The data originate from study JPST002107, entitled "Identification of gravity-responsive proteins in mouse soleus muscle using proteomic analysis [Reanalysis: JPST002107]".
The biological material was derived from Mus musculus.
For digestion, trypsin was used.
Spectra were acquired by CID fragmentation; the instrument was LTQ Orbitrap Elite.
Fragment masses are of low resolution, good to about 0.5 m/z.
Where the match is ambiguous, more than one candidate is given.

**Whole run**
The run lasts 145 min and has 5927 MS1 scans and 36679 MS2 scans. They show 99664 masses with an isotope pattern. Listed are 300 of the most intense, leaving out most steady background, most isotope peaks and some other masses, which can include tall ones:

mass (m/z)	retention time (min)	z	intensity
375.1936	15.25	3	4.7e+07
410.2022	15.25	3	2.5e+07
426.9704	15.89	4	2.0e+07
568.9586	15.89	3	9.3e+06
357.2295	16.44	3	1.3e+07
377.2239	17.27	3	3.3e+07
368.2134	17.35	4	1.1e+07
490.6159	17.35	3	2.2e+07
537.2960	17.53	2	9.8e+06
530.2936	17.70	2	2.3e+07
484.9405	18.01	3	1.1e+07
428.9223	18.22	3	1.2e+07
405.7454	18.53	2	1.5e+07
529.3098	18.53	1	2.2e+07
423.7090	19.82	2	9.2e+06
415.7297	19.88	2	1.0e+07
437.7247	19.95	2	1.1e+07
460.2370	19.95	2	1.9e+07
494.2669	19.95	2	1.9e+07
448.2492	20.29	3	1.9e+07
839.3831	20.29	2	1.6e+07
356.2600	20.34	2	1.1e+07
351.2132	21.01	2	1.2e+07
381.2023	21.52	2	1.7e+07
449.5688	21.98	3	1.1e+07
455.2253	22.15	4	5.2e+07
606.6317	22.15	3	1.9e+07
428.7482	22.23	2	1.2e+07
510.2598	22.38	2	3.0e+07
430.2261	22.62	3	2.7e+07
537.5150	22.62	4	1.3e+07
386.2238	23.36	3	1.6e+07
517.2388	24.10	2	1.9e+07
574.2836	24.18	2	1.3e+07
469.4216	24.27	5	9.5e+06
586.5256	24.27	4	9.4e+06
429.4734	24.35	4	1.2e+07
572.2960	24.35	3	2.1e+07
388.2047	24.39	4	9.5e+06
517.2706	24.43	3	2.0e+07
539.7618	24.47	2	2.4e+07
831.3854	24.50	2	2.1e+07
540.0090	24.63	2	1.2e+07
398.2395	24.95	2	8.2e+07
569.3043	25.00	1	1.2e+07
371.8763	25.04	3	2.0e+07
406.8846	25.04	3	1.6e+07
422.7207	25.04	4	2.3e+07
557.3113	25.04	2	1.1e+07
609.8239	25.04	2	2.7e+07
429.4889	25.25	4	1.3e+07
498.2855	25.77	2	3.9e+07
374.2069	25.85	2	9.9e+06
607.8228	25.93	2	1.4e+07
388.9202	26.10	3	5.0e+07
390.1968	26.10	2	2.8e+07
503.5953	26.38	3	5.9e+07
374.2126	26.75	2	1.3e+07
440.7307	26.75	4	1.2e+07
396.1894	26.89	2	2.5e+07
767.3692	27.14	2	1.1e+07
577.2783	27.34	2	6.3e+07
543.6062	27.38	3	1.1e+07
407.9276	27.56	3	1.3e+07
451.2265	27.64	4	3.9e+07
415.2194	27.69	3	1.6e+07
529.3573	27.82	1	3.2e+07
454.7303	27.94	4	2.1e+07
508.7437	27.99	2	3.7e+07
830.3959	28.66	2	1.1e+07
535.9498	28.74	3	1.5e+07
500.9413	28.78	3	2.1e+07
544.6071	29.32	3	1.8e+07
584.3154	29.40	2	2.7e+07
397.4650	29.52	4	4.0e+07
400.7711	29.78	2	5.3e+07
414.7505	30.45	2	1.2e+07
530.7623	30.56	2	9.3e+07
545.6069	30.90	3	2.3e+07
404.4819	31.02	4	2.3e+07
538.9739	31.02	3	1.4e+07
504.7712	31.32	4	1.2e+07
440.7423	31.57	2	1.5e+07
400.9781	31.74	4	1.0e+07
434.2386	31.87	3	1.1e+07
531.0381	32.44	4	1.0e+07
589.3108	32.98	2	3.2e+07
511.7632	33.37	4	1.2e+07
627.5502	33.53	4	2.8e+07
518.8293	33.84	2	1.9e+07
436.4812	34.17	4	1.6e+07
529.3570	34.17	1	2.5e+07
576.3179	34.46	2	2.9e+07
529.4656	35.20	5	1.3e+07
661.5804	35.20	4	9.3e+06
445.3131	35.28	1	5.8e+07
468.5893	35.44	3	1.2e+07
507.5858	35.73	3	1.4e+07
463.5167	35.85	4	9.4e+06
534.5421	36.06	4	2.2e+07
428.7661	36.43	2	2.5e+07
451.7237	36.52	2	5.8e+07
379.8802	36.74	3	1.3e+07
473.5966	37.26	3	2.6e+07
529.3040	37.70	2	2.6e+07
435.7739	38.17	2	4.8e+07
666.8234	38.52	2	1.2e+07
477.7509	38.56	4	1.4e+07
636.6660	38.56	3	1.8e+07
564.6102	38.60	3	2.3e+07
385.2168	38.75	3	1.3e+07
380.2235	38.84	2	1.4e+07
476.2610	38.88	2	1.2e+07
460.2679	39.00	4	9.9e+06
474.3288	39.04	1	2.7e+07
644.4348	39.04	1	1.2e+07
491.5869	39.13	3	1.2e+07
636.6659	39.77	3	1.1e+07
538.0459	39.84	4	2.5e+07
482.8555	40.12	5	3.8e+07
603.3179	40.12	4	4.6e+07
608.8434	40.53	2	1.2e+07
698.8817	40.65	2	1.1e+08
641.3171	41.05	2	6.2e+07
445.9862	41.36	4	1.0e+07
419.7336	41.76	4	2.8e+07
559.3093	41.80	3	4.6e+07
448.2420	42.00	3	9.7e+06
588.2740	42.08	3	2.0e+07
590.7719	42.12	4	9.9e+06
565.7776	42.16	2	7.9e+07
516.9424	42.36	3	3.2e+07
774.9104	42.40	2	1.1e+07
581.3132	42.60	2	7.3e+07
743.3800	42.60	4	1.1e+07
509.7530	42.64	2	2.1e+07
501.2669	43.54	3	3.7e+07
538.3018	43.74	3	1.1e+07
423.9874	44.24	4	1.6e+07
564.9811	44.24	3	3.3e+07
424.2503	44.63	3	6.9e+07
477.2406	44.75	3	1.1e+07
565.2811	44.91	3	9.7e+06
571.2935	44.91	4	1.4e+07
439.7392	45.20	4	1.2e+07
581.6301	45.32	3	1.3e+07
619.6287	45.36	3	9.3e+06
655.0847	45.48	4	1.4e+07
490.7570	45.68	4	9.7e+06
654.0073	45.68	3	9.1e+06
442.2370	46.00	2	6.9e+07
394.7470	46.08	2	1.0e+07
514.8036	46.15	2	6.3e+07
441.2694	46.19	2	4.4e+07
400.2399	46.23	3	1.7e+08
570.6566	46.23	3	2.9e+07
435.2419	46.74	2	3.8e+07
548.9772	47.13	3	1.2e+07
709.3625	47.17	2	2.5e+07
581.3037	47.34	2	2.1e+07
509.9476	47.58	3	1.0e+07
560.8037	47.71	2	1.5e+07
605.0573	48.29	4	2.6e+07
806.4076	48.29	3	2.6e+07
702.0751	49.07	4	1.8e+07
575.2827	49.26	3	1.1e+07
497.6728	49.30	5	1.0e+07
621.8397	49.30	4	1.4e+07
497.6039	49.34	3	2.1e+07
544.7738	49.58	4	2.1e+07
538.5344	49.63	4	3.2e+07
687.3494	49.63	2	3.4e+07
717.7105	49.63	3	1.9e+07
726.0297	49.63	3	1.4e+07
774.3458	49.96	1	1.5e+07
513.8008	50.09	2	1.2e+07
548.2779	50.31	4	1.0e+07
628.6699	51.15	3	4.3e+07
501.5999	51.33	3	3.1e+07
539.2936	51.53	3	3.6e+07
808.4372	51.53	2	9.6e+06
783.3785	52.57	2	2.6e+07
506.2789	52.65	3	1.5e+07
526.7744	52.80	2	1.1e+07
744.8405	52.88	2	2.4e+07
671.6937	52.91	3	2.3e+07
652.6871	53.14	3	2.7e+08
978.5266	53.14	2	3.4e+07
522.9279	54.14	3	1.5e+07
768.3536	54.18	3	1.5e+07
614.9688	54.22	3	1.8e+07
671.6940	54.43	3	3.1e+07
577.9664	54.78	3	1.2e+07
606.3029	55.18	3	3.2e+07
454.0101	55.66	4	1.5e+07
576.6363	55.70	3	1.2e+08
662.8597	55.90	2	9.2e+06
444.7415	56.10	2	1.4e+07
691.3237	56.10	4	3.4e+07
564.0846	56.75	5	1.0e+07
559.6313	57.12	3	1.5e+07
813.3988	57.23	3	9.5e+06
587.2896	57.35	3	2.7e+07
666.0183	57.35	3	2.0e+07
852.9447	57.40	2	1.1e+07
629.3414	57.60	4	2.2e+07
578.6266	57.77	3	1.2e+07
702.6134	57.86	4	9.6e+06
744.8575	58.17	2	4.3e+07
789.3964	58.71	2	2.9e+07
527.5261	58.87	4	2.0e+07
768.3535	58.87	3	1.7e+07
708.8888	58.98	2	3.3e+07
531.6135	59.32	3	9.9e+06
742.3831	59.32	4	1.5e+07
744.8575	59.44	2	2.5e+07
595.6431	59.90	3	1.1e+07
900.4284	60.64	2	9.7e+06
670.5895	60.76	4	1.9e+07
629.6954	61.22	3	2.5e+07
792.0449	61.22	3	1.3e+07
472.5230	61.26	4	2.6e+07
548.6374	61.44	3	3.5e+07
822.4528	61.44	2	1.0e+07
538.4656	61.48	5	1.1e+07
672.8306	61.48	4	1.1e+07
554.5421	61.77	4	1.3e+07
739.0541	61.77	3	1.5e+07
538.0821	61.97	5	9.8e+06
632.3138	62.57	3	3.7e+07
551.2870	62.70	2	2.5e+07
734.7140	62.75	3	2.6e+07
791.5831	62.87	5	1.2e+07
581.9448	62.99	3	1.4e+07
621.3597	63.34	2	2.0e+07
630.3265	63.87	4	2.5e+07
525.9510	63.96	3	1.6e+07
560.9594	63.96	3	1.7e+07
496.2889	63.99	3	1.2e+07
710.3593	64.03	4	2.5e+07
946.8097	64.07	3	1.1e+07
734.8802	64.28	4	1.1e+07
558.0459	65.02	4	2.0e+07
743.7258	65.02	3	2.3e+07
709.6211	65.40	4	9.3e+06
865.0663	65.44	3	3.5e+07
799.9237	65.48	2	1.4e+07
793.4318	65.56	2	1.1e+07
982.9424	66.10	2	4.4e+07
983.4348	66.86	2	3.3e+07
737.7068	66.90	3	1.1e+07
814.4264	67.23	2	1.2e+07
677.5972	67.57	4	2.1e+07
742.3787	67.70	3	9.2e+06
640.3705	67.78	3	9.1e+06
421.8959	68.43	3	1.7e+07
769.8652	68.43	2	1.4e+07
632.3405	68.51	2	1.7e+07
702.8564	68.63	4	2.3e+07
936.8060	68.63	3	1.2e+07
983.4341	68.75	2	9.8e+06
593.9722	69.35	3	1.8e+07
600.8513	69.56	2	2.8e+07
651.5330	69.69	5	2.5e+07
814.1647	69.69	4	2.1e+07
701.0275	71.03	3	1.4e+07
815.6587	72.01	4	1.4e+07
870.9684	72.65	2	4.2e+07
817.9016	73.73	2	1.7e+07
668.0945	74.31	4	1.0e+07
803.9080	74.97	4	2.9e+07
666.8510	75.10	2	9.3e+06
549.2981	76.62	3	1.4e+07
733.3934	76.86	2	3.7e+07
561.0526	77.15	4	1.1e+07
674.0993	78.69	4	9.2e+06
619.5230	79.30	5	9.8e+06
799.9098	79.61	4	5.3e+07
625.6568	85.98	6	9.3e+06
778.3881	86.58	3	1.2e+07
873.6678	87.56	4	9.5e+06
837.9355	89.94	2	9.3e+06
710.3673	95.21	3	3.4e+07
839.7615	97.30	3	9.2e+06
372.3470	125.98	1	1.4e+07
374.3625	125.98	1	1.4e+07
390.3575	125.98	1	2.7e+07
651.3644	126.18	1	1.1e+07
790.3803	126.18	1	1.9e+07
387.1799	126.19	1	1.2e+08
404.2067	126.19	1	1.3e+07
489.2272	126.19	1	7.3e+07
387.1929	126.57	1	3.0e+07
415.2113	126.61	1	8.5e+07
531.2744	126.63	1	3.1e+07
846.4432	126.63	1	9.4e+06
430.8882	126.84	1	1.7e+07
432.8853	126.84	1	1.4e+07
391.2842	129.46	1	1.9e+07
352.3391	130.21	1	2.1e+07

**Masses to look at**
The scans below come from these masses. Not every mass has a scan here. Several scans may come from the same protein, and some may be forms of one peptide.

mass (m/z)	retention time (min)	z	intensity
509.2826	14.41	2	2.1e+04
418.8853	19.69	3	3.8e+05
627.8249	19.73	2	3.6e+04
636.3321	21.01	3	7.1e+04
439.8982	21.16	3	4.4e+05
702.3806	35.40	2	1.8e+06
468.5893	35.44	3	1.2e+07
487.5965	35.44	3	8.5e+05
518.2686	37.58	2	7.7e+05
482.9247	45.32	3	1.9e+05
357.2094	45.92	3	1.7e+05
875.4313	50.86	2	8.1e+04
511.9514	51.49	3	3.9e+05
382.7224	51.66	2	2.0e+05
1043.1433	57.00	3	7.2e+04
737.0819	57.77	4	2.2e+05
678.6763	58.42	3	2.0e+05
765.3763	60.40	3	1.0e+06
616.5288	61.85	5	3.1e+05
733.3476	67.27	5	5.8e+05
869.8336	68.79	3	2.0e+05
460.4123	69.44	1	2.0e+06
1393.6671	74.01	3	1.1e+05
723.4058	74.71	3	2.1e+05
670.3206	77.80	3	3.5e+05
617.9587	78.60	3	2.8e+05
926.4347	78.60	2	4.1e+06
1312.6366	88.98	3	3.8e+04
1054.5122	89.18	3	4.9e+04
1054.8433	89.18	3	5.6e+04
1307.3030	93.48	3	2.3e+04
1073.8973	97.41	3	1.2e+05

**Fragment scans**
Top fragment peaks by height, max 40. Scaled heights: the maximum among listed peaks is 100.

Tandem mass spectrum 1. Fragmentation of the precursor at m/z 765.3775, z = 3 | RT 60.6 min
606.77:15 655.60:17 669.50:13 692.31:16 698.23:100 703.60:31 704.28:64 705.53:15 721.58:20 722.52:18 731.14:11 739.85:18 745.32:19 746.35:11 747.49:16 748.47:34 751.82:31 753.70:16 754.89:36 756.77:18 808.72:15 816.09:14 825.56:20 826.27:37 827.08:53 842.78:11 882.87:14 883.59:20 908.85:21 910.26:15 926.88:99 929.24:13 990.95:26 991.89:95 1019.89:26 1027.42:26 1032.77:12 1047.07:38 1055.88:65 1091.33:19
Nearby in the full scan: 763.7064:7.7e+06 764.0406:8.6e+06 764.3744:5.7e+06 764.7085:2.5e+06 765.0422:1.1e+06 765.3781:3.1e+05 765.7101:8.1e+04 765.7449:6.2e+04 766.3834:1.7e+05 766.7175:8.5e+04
Interpreted peaks:
692.31	y14(2+)
926.88	y19(2+)
990.95	y20(2+)
1019.89	y21(2+)
910.26	b10
751.82	b17(2+)
Call: GTPGEKGEPGPPGPEGGRGDFGLK isolated at M+1
Probability: 40%
Also possible: none close
Source protein: Collagen alpha-2(VI) chain (Col6a2, Q02788), if the peptide is right

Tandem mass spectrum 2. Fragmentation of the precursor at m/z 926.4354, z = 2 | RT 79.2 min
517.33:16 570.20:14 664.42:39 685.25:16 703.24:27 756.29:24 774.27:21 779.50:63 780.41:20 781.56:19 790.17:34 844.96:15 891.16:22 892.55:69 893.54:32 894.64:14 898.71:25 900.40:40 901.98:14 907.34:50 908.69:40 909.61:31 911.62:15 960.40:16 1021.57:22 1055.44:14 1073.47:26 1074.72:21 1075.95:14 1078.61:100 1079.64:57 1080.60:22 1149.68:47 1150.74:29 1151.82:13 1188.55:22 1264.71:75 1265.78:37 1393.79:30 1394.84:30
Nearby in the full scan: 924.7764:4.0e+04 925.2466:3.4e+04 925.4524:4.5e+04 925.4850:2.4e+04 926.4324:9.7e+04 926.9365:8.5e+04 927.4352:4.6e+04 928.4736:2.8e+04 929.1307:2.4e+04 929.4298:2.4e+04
Interpreted peaks:
517.33	y5
664.42	y6
779.50	y7
892.55	y8
1021.57	y9
1078.61	y10
1149.68	y11
1264.71	y12
1393.79	y13
790.17	y15(2+)
703.24	b7
774.27	b8
960.40	b10
1073.47	b11
1188.55	b12
570.20	b6-18
685.25	b7-18
756.29	b8-18
1055.44	b11-18
780.41	y7 13C
893.54	y8 13C
1079.64	y10 13C
1150.74	y11 13C
1265.78	y12 13C
1394.84	y13 13C
Call: SGEGQEDAGELDFSGLLK
Probability: 99%
Also possible: none close
Source protein: Myosin-binding protein C, slow-type (Mybpc1, A0A571BEN1)

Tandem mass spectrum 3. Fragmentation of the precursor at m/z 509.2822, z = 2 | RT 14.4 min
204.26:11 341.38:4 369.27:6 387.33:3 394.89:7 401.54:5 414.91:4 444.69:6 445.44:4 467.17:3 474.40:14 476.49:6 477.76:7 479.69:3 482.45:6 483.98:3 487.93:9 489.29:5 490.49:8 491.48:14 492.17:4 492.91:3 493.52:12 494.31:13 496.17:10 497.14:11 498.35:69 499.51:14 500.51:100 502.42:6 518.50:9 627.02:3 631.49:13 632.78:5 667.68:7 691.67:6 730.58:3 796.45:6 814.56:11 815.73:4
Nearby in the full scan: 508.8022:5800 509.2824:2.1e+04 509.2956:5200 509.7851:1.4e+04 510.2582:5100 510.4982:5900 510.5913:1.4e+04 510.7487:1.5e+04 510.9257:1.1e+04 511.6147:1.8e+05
Interpreted peaks:
204.26	y2
518.50	y5
631.49	y6
730.58	y7
401.54	y8(2+)
387.33	b4
814.56	b8
369.27	b4-18
482.45	b5-18
796.45	b8-18
500.51	parent-18(2+)
815.73	b8 13C
Call: ESAVIAKDGK
Probability: 99%
Also possible: none close
Source protein: Myosin-binding protein C, slow-type (Mybpc1, A0A571BEN1)

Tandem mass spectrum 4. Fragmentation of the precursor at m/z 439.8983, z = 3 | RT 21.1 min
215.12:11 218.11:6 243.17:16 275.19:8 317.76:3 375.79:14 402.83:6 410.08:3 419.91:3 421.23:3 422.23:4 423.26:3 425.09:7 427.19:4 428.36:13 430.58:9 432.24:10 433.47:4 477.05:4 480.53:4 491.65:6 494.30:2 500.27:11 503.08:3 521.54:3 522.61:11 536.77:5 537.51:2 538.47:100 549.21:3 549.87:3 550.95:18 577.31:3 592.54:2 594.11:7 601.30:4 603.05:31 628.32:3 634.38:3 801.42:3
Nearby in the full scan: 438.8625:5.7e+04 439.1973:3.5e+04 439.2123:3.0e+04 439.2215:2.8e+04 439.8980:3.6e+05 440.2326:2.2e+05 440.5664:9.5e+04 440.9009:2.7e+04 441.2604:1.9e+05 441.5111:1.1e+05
Interpreted peaks: no ion series assigned
Call: no peptide assigned

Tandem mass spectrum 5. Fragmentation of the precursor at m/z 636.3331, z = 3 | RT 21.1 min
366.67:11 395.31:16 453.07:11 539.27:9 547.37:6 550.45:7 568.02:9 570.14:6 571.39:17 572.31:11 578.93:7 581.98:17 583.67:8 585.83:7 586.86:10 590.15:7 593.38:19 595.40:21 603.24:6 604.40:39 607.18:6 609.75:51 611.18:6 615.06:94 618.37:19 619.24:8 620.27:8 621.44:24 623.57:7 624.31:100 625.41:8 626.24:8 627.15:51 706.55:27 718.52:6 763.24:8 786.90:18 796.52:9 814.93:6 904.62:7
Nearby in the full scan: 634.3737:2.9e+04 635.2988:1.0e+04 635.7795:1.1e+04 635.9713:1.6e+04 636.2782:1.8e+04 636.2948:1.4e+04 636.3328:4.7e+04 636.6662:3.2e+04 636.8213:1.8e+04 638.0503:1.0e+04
Interpreted peaks: no ion series assigned
Call: no reliable match

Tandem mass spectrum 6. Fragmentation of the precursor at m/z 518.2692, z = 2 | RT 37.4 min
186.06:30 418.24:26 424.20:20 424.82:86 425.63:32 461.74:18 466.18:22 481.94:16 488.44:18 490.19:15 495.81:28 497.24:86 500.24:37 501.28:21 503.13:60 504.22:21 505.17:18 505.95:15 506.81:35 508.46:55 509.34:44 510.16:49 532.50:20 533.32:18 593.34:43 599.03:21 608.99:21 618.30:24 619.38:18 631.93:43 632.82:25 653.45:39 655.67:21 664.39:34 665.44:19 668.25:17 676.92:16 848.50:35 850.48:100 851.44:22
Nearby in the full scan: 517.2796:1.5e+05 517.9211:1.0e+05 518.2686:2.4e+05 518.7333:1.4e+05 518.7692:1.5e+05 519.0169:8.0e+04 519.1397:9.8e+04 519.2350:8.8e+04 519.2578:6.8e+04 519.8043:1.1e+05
Interpreted peaks:
418.24	y4
664.39	y6
850.48	y7
186.06	b2
503.13	b4
618.30	b5
504.22	b4 13C
665.44	y6 13C
851.44	y7 13C
Call: GKWMDLASK
Probability: 99%
Also possible: none close
Source protein: Myosin-binding protein C, slow-type (Mybpc1, A0A571BEN1)

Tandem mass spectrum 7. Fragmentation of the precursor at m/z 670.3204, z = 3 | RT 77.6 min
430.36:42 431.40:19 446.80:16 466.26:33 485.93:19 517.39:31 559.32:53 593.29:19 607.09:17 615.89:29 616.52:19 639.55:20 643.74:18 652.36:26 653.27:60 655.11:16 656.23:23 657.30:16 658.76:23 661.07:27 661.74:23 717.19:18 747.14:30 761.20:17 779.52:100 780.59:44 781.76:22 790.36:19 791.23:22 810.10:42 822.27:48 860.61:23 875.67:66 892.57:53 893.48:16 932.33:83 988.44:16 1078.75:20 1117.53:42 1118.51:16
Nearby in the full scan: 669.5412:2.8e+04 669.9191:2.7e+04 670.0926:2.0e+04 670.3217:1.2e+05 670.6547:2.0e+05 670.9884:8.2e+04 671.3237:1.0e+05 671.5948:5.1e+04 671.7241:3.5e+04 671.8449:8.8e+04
Against scan 2, the neutral mass is about 157.08 Da heavier. Shared peaks include that scan's y5, y7, y8 and y10. Shifted by that mass: scan 2's b10 to 1117.53 (b11 here).
Interpreted peaks:
430.36	y4
517.39	y5
779.52	y7
892.57	y8
446.80	y8(2+)
1078.75	y10
466.26	b9(2+)
988.44	b10
1117.53	b11
559.32	b11(2+)
615.89	b12(2+)
747.14	b14(2+)
875.67	b17(2+)
932.33	b18(2+)
485.93	b10-18(2+)
810.10	b16-18(2+)
790.36	b15(2+) or y15(2+)
780.59	y7 13C
893.48	y8 13C
1118.51	b11 13C
Call: RSGEGQ(deam)EDAGELDFSGLLK
Probability: 80%
Also possible: none close
Source protein: Myosin-binding protein C, slow-type (Mybpc1, A0A571BEN1), if the peptide is right

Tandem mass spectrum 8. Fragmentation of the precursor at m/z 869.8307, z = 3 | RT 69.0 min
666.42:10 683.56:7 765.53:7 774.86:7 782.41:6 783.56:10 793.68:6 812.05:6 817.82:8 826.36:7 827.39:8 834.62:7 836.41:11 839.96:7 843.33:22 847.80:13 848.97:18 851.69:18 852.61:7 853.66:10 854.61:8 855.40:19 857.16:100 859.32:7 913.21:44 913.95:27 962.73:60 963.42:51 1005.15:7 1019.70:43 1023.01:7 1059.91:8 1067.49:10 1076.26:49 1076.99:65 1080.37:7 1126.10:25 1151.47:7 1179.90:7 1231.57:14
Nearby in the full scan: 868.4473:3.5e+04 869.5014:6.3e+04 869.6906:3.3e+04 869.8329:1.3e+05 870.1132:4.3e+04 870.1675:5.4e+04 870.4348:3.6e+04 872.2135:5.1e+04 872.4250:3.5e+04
Interpreted peaks:
857.16	y14(2+)
913.21	y15(2+)
962.73	y16(2+)
1019.70	y17(2+)
1076.99	y18(2+)
1126.10	y19(2+)
683.56	b7
782.41	b8
1231.57	b22(2+)
666.42	b7-17
Call: VGEAVNLVIPFQ(deam)GKPRPELTWKK
Probability: 60%
Also possible: VGEAVNLVIPFQGKPR(cit)PELTWKK, probability 5%
These differ only in where the modification sits.
Source protein: Myosin-binding protein C, slow-type (Mybpc1, A0A571BEN1), if the peptide is right

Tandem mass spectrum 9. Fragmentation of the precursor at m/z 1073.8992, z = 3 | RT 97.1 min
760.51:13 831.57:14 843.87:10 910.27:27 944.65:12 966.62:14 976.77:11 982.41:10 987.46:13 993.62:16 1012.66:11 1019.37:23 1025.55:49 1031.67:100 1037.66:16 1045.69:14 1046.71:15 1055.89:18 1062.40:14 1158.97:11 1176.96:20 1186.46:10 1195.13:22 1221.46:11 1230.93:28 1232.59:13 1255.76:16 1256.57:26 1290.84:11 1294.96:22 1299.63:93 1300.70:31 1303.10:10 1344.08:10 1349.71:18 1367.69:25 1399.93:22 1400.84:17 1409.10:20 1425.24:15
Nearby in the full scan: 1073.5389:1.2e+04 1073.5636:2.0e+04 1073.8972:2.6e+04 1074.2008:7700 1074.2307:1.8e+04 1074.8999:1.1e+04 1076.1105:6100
Interpreted peaks: no ion series assigned
Call: none found

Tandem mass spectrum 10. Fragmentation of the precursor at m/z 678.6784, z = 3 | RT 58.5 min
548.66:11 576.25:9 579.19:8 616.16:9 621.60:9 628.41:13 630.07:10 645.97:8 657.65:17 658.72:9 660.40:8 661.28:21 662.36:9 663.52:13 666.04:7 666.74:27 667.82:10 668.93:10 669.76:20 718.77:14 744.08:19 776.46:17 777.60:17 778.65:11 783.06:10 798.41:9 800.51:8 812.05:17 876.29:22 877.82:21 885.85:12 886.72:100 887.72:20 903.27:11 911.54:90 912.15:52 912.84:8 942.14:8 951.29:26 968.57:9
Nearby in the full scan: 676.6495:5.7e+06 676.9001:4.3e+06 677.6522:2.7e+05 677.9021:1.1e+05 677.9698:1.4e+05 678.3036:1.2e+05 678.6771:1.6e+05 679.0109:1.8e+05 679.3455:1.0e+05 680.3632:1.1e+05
Interpreted peaks:
576.25	y5
776.46	y7
911.54	y17(2+)
630.07	b12(2+)
886.72	b17(2+)
Call: VLAEDAGEVKFVAENAESR
Probability: 90%
Also possible: none close
Source protein: Obscurin (Obscn, A2AAJ9)

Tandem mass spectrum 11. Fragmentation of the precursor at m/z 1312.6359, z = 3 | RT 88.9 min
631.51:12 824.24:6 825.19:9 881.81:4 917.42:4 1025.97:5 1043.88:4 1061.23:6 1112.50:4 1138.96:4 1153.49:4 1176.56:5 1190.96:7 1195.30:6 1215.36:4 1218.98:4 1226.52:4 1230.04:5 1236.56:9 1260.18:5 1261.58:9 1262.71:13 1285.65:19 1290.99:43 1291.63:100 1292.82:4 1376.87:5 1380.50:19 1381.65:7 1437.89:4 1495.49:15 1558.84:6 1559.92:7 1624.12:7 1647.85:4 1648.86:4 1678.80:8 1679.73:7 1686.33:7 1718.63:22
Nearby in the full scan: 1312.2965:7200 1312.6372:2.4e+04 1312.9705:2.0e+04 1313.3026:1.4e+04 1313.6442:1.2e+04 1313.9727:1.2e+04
Interpreted peaks:
1261.58	y10
631.51	y10(2+)
1647.85	y14
881.81	y15(2+)
917.42	y16(2+)
1138.96	y20(2+)
1380.50	y24(2+)
1558.84	y27(2+)
1176.56	b10
1262.71	y33-18(3+)
1236.56	b22-17(2+)
1648.86	y14 13C
Call: MVALM(ox)QEKNDLQLQVQSEADSLADAEERC(cam)DQLIK isolated at M+1
Probability: 70%
Also possible: MVALM(ox)QEKNDLQLQ(deam)VQSEADSLADAEERC(cam)DQLIK, probability 10%
Source protein: Myosin-1 (Myh1, Q5SX40), if the peptide is right

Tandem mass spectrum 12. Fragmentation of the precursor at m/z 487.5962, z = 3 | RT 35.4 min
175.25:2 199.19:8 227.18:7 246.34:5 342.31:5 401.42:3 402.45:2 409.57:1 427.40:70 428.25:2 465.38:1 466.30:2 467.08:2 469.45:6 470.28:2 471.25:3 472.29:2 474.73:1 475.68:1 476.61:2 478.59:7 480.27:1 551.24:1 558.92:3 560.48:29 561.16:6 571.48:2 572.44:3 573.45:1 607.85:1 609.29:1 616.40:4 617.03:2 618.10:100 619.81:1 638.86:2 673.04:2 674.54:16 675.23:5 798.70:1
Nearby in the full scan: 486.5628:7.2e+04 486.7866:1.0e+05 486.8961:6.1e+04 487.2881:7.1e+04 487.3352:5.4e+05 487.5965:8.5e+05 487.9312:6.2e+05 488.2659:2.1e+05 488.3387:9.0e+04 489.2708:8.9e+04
Interpreted peaks:
561.16	y5
560.48	y10(2+)
618.10	y11(2+)
674.54	y12(2+)
227.18	b2
342.31	b3
401.42	b7(2+)
199.19	a2
Call: ILDPAYQVDK(cam)GGK
Probability: 50%
Also possible: ILDPAYQVDKGGK(cam), probability 15%; ILDPAYQVD(cam)KGGK, probability 5%
These differ only in where the modification sits.
Source protein: Myosin-binding protein C, slow-type (Mybpc1, A0A571BEN1), if the peptide is right

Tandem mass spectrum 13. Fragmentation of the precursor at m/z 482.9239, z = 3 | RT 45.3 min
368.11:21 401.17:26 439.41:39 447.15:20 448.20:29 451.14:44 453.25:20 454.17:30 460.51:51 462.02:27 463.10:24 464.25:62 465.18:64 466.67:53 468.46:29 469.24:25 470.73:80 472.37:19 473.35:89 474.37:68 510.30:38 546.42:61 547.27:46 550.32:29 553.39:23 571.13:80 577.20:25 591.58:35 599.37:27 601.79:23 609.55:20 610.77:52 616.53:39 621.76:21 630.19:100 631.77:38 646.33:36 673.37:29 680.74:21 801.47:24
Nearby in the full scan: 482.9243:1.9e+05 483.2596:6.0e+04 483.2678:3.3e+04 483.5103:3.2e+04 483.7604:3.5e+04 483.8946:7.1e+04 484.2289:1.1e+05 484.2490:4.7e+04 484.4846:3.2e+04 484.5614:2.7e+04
Interpreted peaks:
547.27	y5
646.33	y6
553.39	y10(2+)
610.77	y11(2+)
510.30	b5
673.37	b6
801.47	b7
401.17	b7(2+)
451.14	b8(2+)
Call: ILDPAYQVDK(carb)GGK
Probability: 80%
Also possible: ILDPAYQVDKGGK(carb), probability 5%
These differ only in where the modification sits.
Source protein: Myosin-binding protein C, slow-type (Mybpc1, A0A571BEN1)

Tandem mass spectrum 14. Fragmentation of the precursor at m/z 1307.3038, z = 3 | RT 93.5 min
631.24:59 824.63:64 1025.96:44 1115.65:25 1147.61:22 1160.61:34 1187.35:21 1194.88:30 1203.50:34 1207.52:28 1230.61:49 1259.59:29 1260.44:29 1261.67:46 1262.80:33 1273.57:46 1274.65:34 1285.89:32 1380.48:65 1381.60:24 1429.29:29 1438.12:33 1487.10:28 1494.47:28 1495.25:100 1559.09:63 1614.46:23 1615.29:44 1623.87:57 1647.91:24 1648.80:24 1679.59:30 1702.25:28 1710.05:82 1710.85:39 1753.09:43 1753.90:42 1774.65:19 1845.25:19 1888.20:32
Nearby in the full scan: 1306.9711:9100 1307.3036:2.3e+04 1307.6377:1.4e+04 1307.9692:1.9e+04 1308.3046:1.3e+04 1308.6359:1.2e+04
Interpreted peaks:
1261.67	y10
1647.91	y14
824.63	y14(2+)
1025.96	y18(2+)
1203.50	y21(2+)
1380.48	y24(2+)
1438.12	y25(2+)
1559.09	y27(2+)
1623.87	y28(2+)
1753.09	y30(2+)
1845.25	y32(2+)
1230.61	y32(3+)
1160.61	b10
1273.57	b11
1774.65	b31(2+)
1429.29	y25-18(2+)
1262.80	y10 13C
1274.65	b11 13C
1648.80	y14 13C
Call: MVALMQEKNDLQLQVQ(deam)SEADSLADAEERC(cam)DQLIK
Probability: 25%
Also possible: MVALMQEKNDLQ(deam)LQVQSEADSLADAEERC(cam)DQLIK, probability 20%; MVALMQEKNDLQLQ(deam)VQSEADSLADAEERC(cam)DQLIK, probability 15%; MVALMQEKNDLQLQVQSEADSLADAEERC(cam)DQ(deam)LIK, probability 15%
These differ only in where the modification sits.
Source protein: Myosin-1 (Myh1, Q5SX40), if the peptide is right

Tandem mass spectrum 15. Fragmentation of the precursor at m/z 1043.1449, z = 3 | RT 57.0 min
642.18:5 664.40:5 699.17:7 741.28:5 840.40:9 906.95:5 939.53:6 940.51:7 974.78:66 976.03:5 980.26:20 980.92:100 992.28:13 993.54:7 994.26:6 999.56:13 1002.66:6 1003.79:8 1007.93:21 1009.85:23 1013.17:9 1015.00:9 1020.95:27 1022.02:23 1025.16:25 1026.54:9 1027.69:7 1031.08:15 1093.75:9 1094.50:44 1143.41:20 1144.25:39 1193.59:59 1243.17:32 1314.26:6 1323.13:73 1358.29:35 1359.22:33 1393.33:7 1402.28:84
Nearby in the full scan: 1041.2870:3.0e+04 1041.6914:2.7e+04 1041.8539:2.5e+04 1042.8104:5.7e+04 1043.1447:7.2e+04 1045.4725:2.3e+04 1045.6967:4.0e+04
Interpreted peaks:
664.40	y5
699.17	y13(2+)
906.95	y17(2+)
1093.75	y21(2+)
1143.41	y22(2+)
1358.29	y26(2+)
980.92	y28(3+)
1009.85	y29(3+)
642.18	b6
741.28	b7
840.40	b8
939.53	b9
1026.54	b10
1013.17	y19-18(2+)
1027.69	b10 13C
Call: VSHSAC(cam)VVVSGTESEAESSSGGELDDAFRR isolated at M+2
Probability: 90%
Also possible: none close
Source protein: Obscurin (Obscn, A2AAJ9)

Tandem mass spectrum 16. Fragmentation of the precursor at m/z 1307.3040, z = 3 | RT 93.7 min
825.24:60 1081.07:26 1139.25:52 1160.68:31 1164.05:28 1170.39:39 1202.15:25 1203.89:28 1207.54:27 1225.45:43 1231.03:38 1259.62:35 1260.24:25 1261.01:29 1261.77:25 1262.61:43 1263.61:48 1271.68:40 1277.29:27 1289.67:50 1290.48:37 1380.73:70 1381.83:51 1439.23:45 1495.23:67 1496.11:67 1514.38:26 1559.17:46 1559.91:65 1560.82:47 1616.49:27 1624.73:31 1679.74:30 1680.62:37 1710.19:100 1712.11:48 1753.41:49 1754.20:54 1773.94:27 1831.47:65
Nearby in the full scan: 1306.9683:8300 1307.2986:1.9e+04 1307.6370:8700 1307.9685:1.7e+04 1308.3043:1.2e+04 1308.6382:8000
Interpreted peaks:
1262.61	y10
1203.89	y21(2+)
1260.24	y22(2+)
1380.73	y24(2+)
1495.23	y26(2+)
1559.17	y27(2+)
1753.41	y30(2+)
1160.68	b10
1710.19	b30(2+)
1081.07	y19-18(2+)
Call: MVALMQEKNDLQLQVQSEADSLADAEERC(cam)DQ(deam)LIK
Probability: 10%
Also possible: MVALMQEKNDLQLQ(deam)VQSEADSLADAEERC(cam)DQLIK, probability 10%; MVALMQEKNDLQLQVQ(deam)SEADSLADAEERC(cam)DQLIK, probability 5%; MVALMQEKNDLQ(deam)LQVQSEADSLADAEERC(cam)DQLIK, probability 5%
These differ only in where the modification sits.
Source protein: Myosin-1 (Myh1, Q5SX40), if the peptide is right

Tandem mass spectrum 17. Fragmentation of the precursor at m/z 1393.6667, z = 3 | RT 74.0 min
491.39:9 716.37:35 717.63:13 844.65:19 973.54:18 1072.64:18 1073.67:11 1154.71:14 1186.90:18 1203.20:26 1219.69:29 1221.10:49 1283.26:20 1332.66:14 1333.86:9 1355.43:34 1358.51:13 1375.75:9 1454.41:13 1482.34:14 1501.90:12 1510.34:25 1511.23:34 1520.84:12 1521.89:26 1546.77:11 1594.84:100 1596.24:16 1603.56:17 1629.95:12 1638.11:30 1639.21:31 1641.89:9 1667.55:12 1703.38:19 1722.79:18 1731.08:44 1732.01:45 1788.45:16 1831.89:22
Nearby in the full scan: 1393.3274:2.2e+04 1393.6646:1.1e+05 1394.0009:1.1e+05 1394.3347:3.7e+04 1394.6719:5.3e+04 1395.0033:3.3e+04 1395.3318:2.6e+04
Interpreted peaks:
491.39	y5
716.37	y7
844.65	y8
973.54	y9
1072.64	y10
1219.69	y11
1332.66	y12
717.63	y13(2+)
1520.84	y14
1203.20	y22(2+)
1482.34	y27(2+)
1511.23	y28(2+)
1594.84	y30(2+)
1638.11	y31(2+)
1731.08	y33(2+)
1154.71	y33(3+)
1831.89	y35(2+)
1355.43	y38(3+)
1603.56	b30(2+)
1501.90	y28-18(2+)
1283.26	b36(3+) or y36(3+)
Call: DSEWSLGESPAGGEEQDKQN(deam)ANSQLSTLFVEKPQTGSVK
Probability: 30%
Also possible: DSEWSLGESPAGGEEQDKQNAN(deam)SQLSTLFVEKPQTGSVK, probability 20%; DSEWSLGESPAGGEEQDKQ(deam)NANSQLSTLFVEKPQTGSVK, probability 10%; DSEWSLGESPAGGEEQDKQNANSQ(deam)LSTLFVEKPQTGSVK, probability 10%
These differ only in where the modification sits.
Source protein: a variant or close relative of Myosin-binding protein C, slow-type (Mybpc1, A0A571BEN1), if the peptide is right

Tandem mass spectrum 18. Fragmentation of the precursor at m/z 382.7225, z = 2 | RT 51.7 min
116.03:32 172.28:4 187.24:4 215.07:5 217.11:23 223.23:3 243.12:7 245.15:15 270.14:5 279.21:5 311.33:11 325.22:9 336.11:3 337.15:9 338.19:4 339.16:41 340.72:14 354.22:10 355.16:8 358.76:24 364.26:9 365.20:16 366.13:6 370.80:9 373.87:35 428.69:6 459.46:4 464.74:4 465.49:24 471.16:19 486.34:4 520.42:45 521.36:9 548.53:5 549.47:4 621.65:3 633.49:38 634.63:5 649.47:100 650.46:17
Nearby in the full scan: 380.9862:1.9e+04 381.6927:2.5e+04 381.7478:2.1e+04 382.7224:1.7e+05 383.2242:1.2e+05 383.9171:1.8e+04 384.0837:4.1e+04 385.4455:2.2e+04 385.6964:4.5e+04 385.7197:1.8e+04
Interpreted peaks:
520.42	y5
633.49	y6
217.11	a2
364.26	a3
245.15	b2 or y2
373.87	parent-18(2+)
521.36	y5 13C
634.63	y6 13C
Call: MLFAGIL
Probability: 85%
Also possible: none close
Source protein: mitogen-activated protein kinase (Mapk4, E9Q3I6)

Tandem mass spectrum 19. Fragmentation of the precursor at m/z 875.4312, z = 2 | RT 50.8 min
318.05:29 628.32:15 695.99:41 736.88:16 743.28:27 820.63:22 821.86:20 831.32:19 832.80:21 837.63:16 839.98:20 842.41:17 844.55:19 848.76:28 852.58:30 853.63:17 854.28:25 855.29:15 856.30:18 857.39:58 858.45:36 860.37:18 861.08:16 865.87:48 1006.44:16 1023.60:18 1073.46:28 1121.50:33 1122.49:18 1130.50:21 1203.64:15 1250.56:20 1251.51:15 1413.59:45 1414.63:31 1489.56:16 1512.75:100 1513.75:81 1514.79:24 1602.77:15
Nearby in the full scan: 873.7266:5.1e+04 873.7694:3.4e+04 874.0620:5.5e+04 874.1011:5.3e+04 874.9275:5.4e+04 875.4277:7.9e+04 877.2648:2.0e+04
Interpreted peaks:
1006.44	y8
1121.50	y9
1250.56	y10
1413.59	y11
1512.75	y12
628.32	b5
743.28	b6
695.99	b11(2+)
1489.56	b12
1602.77	b13
860.37	y7-17
318.05	b3-18
854.28	b7-18
865.87	parent-18(2+)
855.29	b7-18 13C
1122.49	y9 13C
1251.51	y10 13C
1414.63	y11 13C
1513.75	y12 13C
Call: HVVYEDEQENFVLK isolated at M+1
Probability: 99%
Also possible: none close
Source protein: Obscurin (Obscn, A2AAJ9)

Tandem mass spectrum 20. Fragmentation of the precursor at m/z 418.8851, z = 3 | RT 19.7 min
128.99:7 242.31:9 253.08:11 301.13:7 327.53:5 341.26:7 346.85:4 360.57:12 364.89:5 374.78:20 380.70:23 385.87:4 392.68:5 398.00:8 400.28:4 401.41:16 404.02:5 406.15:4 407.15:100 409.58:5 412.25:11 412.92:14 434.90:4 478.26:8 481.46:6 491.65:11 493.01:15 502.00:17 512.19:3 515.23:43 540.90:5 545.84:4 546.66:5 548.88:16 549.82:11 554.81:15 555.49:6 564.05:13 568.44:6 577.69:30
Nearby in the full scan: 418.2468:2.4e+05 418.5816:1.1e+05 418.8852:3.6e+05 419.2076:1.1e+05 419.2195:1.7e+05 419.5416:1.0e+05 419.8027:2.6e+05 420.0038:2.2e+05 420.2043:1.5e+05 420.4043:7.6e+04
Interpreted peaks:
407.15	y3
502.00	y8(2+)
380.70	y9(3+)
253.08	b2
512.19	b4
360.57	b6(2+)
554.81	b9(2+)
128.99	y1-18
Call: DHC(cam)VAHKLFK
Probability: 99%
Also possible: none close
Source protein: Cytochrome b-c1 complex subunit 6, mitochondrial (Uqcrh, P99028)

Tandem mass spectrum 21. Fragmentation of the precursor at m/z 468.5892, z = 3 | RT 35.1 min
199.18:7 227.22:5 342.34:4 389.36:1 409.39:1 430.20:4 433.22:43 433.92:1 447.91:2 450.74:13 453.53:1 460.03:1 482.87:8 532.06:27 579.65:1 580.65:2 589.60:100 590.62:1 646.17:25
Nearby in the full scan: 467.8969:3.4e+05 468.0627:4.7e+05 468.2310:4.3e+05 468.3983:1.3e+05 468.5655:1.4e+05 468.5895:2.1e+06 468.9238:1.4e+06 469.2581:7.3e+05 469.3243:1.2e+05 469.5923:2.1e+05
Interpreted peaks:
532.06	y10(2+)
589.60	y11(2+)
646.17	y12(2+)
227.22	b2
342.34	b3
450.74	b8(2+)
580.65	y11-18(2+)
199.18	a2
Call: ILDPAYQVDKGGK
Probability: 99%
Also possible: none close
Source protein: Myosin-binding protein C, slow-type (Mybpc1, A0A571BEN1)

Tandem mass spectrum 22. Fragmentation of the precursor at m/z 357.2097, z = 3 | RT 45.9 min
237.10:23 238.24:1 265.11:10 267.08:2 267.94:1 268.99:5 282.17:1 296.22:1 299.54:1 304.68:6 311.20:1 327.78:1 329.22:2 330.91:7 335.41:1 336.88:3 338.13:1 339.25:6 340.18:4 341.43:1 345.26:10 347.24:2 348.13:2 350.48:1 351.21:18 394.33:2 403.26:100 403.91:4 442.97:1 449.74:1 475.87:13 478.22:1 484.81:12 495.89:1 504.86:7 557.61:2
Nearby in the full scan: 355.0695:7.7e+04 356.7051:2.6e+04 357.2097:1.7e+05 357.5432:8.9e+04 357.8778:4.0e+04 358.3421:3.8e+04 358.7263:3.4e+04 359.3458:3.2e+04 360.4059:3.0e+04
Interpreted peaks:
403.26	y6(2+)
484.81	y7(2+)
265.11	b2
475.87	y7-18(2+)
348.13	b3-18
237.10	a2
351.21	parent-18(3+)
Call: TYTLIFRR
Probability: 99%
Also possible: none close
Source protein: Obscurin (Obscn, A2AAJ9)

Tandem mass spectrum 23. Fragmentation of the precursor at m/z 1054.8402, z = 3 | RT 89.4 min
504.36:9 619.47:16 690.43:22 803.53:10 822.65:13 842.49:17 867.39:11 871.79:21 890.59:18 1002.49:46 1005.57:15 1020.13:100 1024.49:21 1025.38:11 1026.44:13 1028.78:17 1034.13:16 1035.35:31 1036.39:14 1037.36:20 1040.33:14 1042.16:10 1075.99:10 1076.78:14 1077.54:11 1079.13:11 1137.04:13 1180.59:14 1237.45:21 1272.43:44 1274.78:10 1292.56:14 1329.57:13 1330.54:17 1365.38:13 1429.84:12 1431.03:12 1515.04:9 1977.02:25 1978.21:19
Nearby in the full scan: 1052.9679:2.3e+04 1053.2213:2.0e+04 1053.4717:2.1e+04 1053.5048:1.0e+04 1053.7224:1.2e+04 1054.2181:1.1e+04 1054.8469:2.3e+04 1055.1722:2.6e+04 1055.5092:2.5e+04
Interpreted peaks:
504.36	y4
619.47	y5
690.43	y6
890.59	y8
1005.57	y9
1076.78	y10
1292.56	y12
1274.78	b11
822.65	b14(2+)
1137.04	b20(2+)
1237.45	b22(2+)
1272.43	b23(2+)
1330.54	b24(2+)
1035.35	b18-18(2+)
803.53	y7 or b7
1180.59	y21(2+) or b21(2+)
Call: MVALMQEKN(deam)DLQLQVQSEADSLADAEER
Probability: 45%
Also possible: MVALMQEKNDLQLQ(deam)VQSEADSLADAEER, probability 15%; MVALMQEKNDLQLQVQSEADSLADAEER isolated at M+1, probability 10%; MVALMQEKNDLQ(deam)LQVQSEADSLADAEER, probability 10%
Source protein: Myosin-1 (Myh1, Q5SX40), if the peptide is right

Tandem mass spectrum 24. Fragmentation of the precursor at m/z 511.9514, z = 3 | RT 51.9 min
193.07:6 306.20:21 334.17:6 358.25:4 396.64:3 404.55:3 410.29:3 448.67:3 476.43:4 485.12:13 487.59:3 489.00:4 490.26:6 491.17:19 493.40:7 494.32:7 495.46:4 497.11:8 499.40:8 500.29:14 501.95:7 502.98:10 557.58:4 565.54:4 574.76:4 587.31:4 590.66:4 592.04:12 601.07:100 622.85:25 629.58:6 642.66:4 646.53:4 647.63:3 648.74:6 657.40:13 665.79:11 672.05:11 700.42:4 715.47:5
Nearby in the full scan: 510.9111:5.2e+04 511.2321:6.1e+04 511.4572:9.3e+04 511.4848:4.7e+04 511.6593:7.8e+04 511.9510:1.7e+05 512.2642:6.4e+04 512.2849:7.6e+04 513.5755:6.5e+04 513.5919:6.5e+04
Interpreted peaks:
715.47	y6
358.25	y6(2+)
601.07	y10(2+)
657.40	y11(2+)
334.17	b2
410.29	b6(2+)
499.40	y4-18
592.04	y10-18(2+)
193.07	a1
306.20	a2
500.29	y4-17 or b8-18(2+)
Call: (cam)-YLSERIPTLQTR
Probability: 85%
Also possible: none close
Source protein: Troponin I, slow skeletal muscle (Tnni1, Q9WUZ5)

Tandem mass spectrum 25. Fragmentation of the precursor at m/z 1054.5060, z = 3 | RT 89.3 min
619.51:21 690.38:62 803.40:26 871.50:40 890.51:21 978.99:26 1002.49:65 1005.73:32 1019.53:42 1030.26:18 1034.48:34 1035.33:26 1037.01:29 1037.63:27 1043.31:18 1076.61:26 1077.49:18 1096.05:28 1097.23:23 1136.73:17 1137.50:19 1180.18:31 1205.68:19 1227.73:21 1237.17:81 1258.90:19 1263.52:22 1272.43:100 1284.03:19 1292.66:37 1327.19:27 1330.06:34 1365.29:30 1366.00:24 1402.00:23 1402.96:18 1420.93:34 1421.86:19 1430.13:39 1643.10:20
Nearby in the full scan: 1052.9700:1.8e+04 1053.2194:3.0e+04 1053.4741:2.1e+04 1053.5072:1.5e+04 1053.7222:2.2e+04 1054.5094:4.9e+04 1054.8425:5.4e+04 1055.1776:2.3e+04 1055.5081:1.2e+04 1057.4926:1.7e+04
Interpreted peaks:
619.51	y5
690.38	y6
890.51	y8
1005.73	y9
1076.61	y10
1205.68	y11
1292.66	y12
1402.00	b12
1643.10	b14
871.50	b15(2+)
978.99	b17(2+)
1136.73	b20(2+)
1272.43	b23(2+)
1330.06	b24(2+)
1365.29	b25(2+)
1430.13	b26(2+)
1227.73	b22-18(2+)
1263.52	b23-18(2+)
803.40	y7 or b7
1180.18	y21(2+) or b21(2+)
1420.93	y13 or b26-18(2+)
1077.49	y10 13C
1402.96	b12 13C
Call: MVALMQEKNDLQLQVQSEADSLADAEER
Probability: 99%
Also possible: none close
Source protein: Myosin-1 (Myh1, Q5SX40)

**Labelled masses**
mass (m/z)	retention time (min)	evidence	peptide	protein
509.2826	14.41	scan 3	ESAVIAKDGK	Mybpc1
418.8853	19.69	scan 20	DHC(cam)VAHKLFK	Uqcrh
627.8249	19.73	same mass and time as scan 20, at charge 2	DHC(cam)VAHKLFK	Uqcrh
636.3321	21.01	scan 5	not assigned	-
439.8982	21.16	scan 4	not assigned	-
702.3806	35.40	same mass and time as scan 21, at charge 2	ILDPAYQVDKGGK	Mybpc1
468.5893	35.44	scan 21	ILDPAYQVDKGGK	Mybpc1
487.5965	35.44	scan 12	ILDPAYQVDK(cam)GGK (only a guess)	Mybpc1, if the peptide is right
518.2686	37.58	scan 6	GKWMDLASK	Mybpc1
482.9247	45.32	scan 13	ILDPAYQVDK(carb)GGK (site uncertain)	Mybpc1
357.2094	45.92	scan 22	TYTLIFRR	Obscn
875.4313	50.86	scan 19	HVVYEDEQENFVLK isolated at M+1	Obscn
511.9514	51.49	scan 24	(cam)-YLSERIPTLQTR	Tnni1
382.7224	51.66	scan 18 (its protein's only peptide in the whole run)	MLFAGIL	Mapk4 (rests on one peptide)
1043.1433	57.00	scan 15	VSHSAC(cam)VVVSGTESEAESSSGGELDDAFRR isolated at M+2	Obscn
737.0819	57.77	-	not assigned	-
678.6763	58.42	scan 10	VLAEDAGEVKFVAENAESR	Obscn
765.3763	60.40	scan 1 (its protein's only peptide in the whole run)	GTPGEKGEPGPPGPEGGRGDFGLK isolated at M+1 (only a guess)	Col6a2, if the peptide is right (rests on one peptide)
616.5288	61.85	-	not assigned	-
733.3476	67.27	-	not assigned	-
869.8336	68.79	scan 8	VGEAVNLVIPFQ(deam)GKPRPELTWKK (uncertain)	Mybpc1, if the peptide is right
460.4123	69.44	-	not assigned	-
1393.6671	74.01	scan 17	DSEWSLGESPAGGEEQDKQN(deam)ANSQLSTLFVEKPQTGSVK (only a guess)	a variant or close relative of Mybpc1, if the peptide is right
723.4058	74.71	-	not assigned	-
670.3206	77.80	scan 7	RSGEGQ(deam)EDAGELDFSGLLK (uncertain)	Mybpc1, if the peptide is right
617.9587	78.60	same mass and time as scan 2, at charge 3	SGEGQEDAGELDFSGLLK	Mybpc1
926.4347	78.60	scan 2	SGEGQEDAGELDFSGLLK	Mybpc1
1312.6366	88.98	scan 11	MVALM(ox)QEKNDLQLQVQSEADSLADAEERC(cam)DQLIK isolated at M+1 (uncertain)	Myh1, if the peptide is right
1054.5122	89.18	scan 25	MVALMQEKNDLQLQVQSEADSLADAEER	Myh1
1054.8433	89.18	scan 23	MVALMQEKN(deam)DLQLQVQSEADSLADAEER (only a guess)	Myh1, if the peptide is right
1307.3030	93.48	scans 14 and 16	MVALMQEKNDLQLQVQ(deam)SEADSLADAEERC(cam)DQLIK (only a guess)	Myh1, if the peptide is right
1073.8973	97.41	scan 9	not assigned	-

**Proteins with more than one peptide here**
- Scans 2, 3, 6, 13 and 21: 4 peptides of Myosin-binding protein C, slow-type (Mybpc1, A0A571BEN1). These scans cover residues 84-92, 165-182, 244-256 and 991-1000 of its 1139 residues. Scans 7, 8, 12 and 17 may belong here too.
- Scans 10, 15, 19 and 22: 4 peptides of Obscurin (Obscn, A2AAJ9). These scans cover residues 282-295, 2686-2712 and 5929-5958 of its 8886 residues.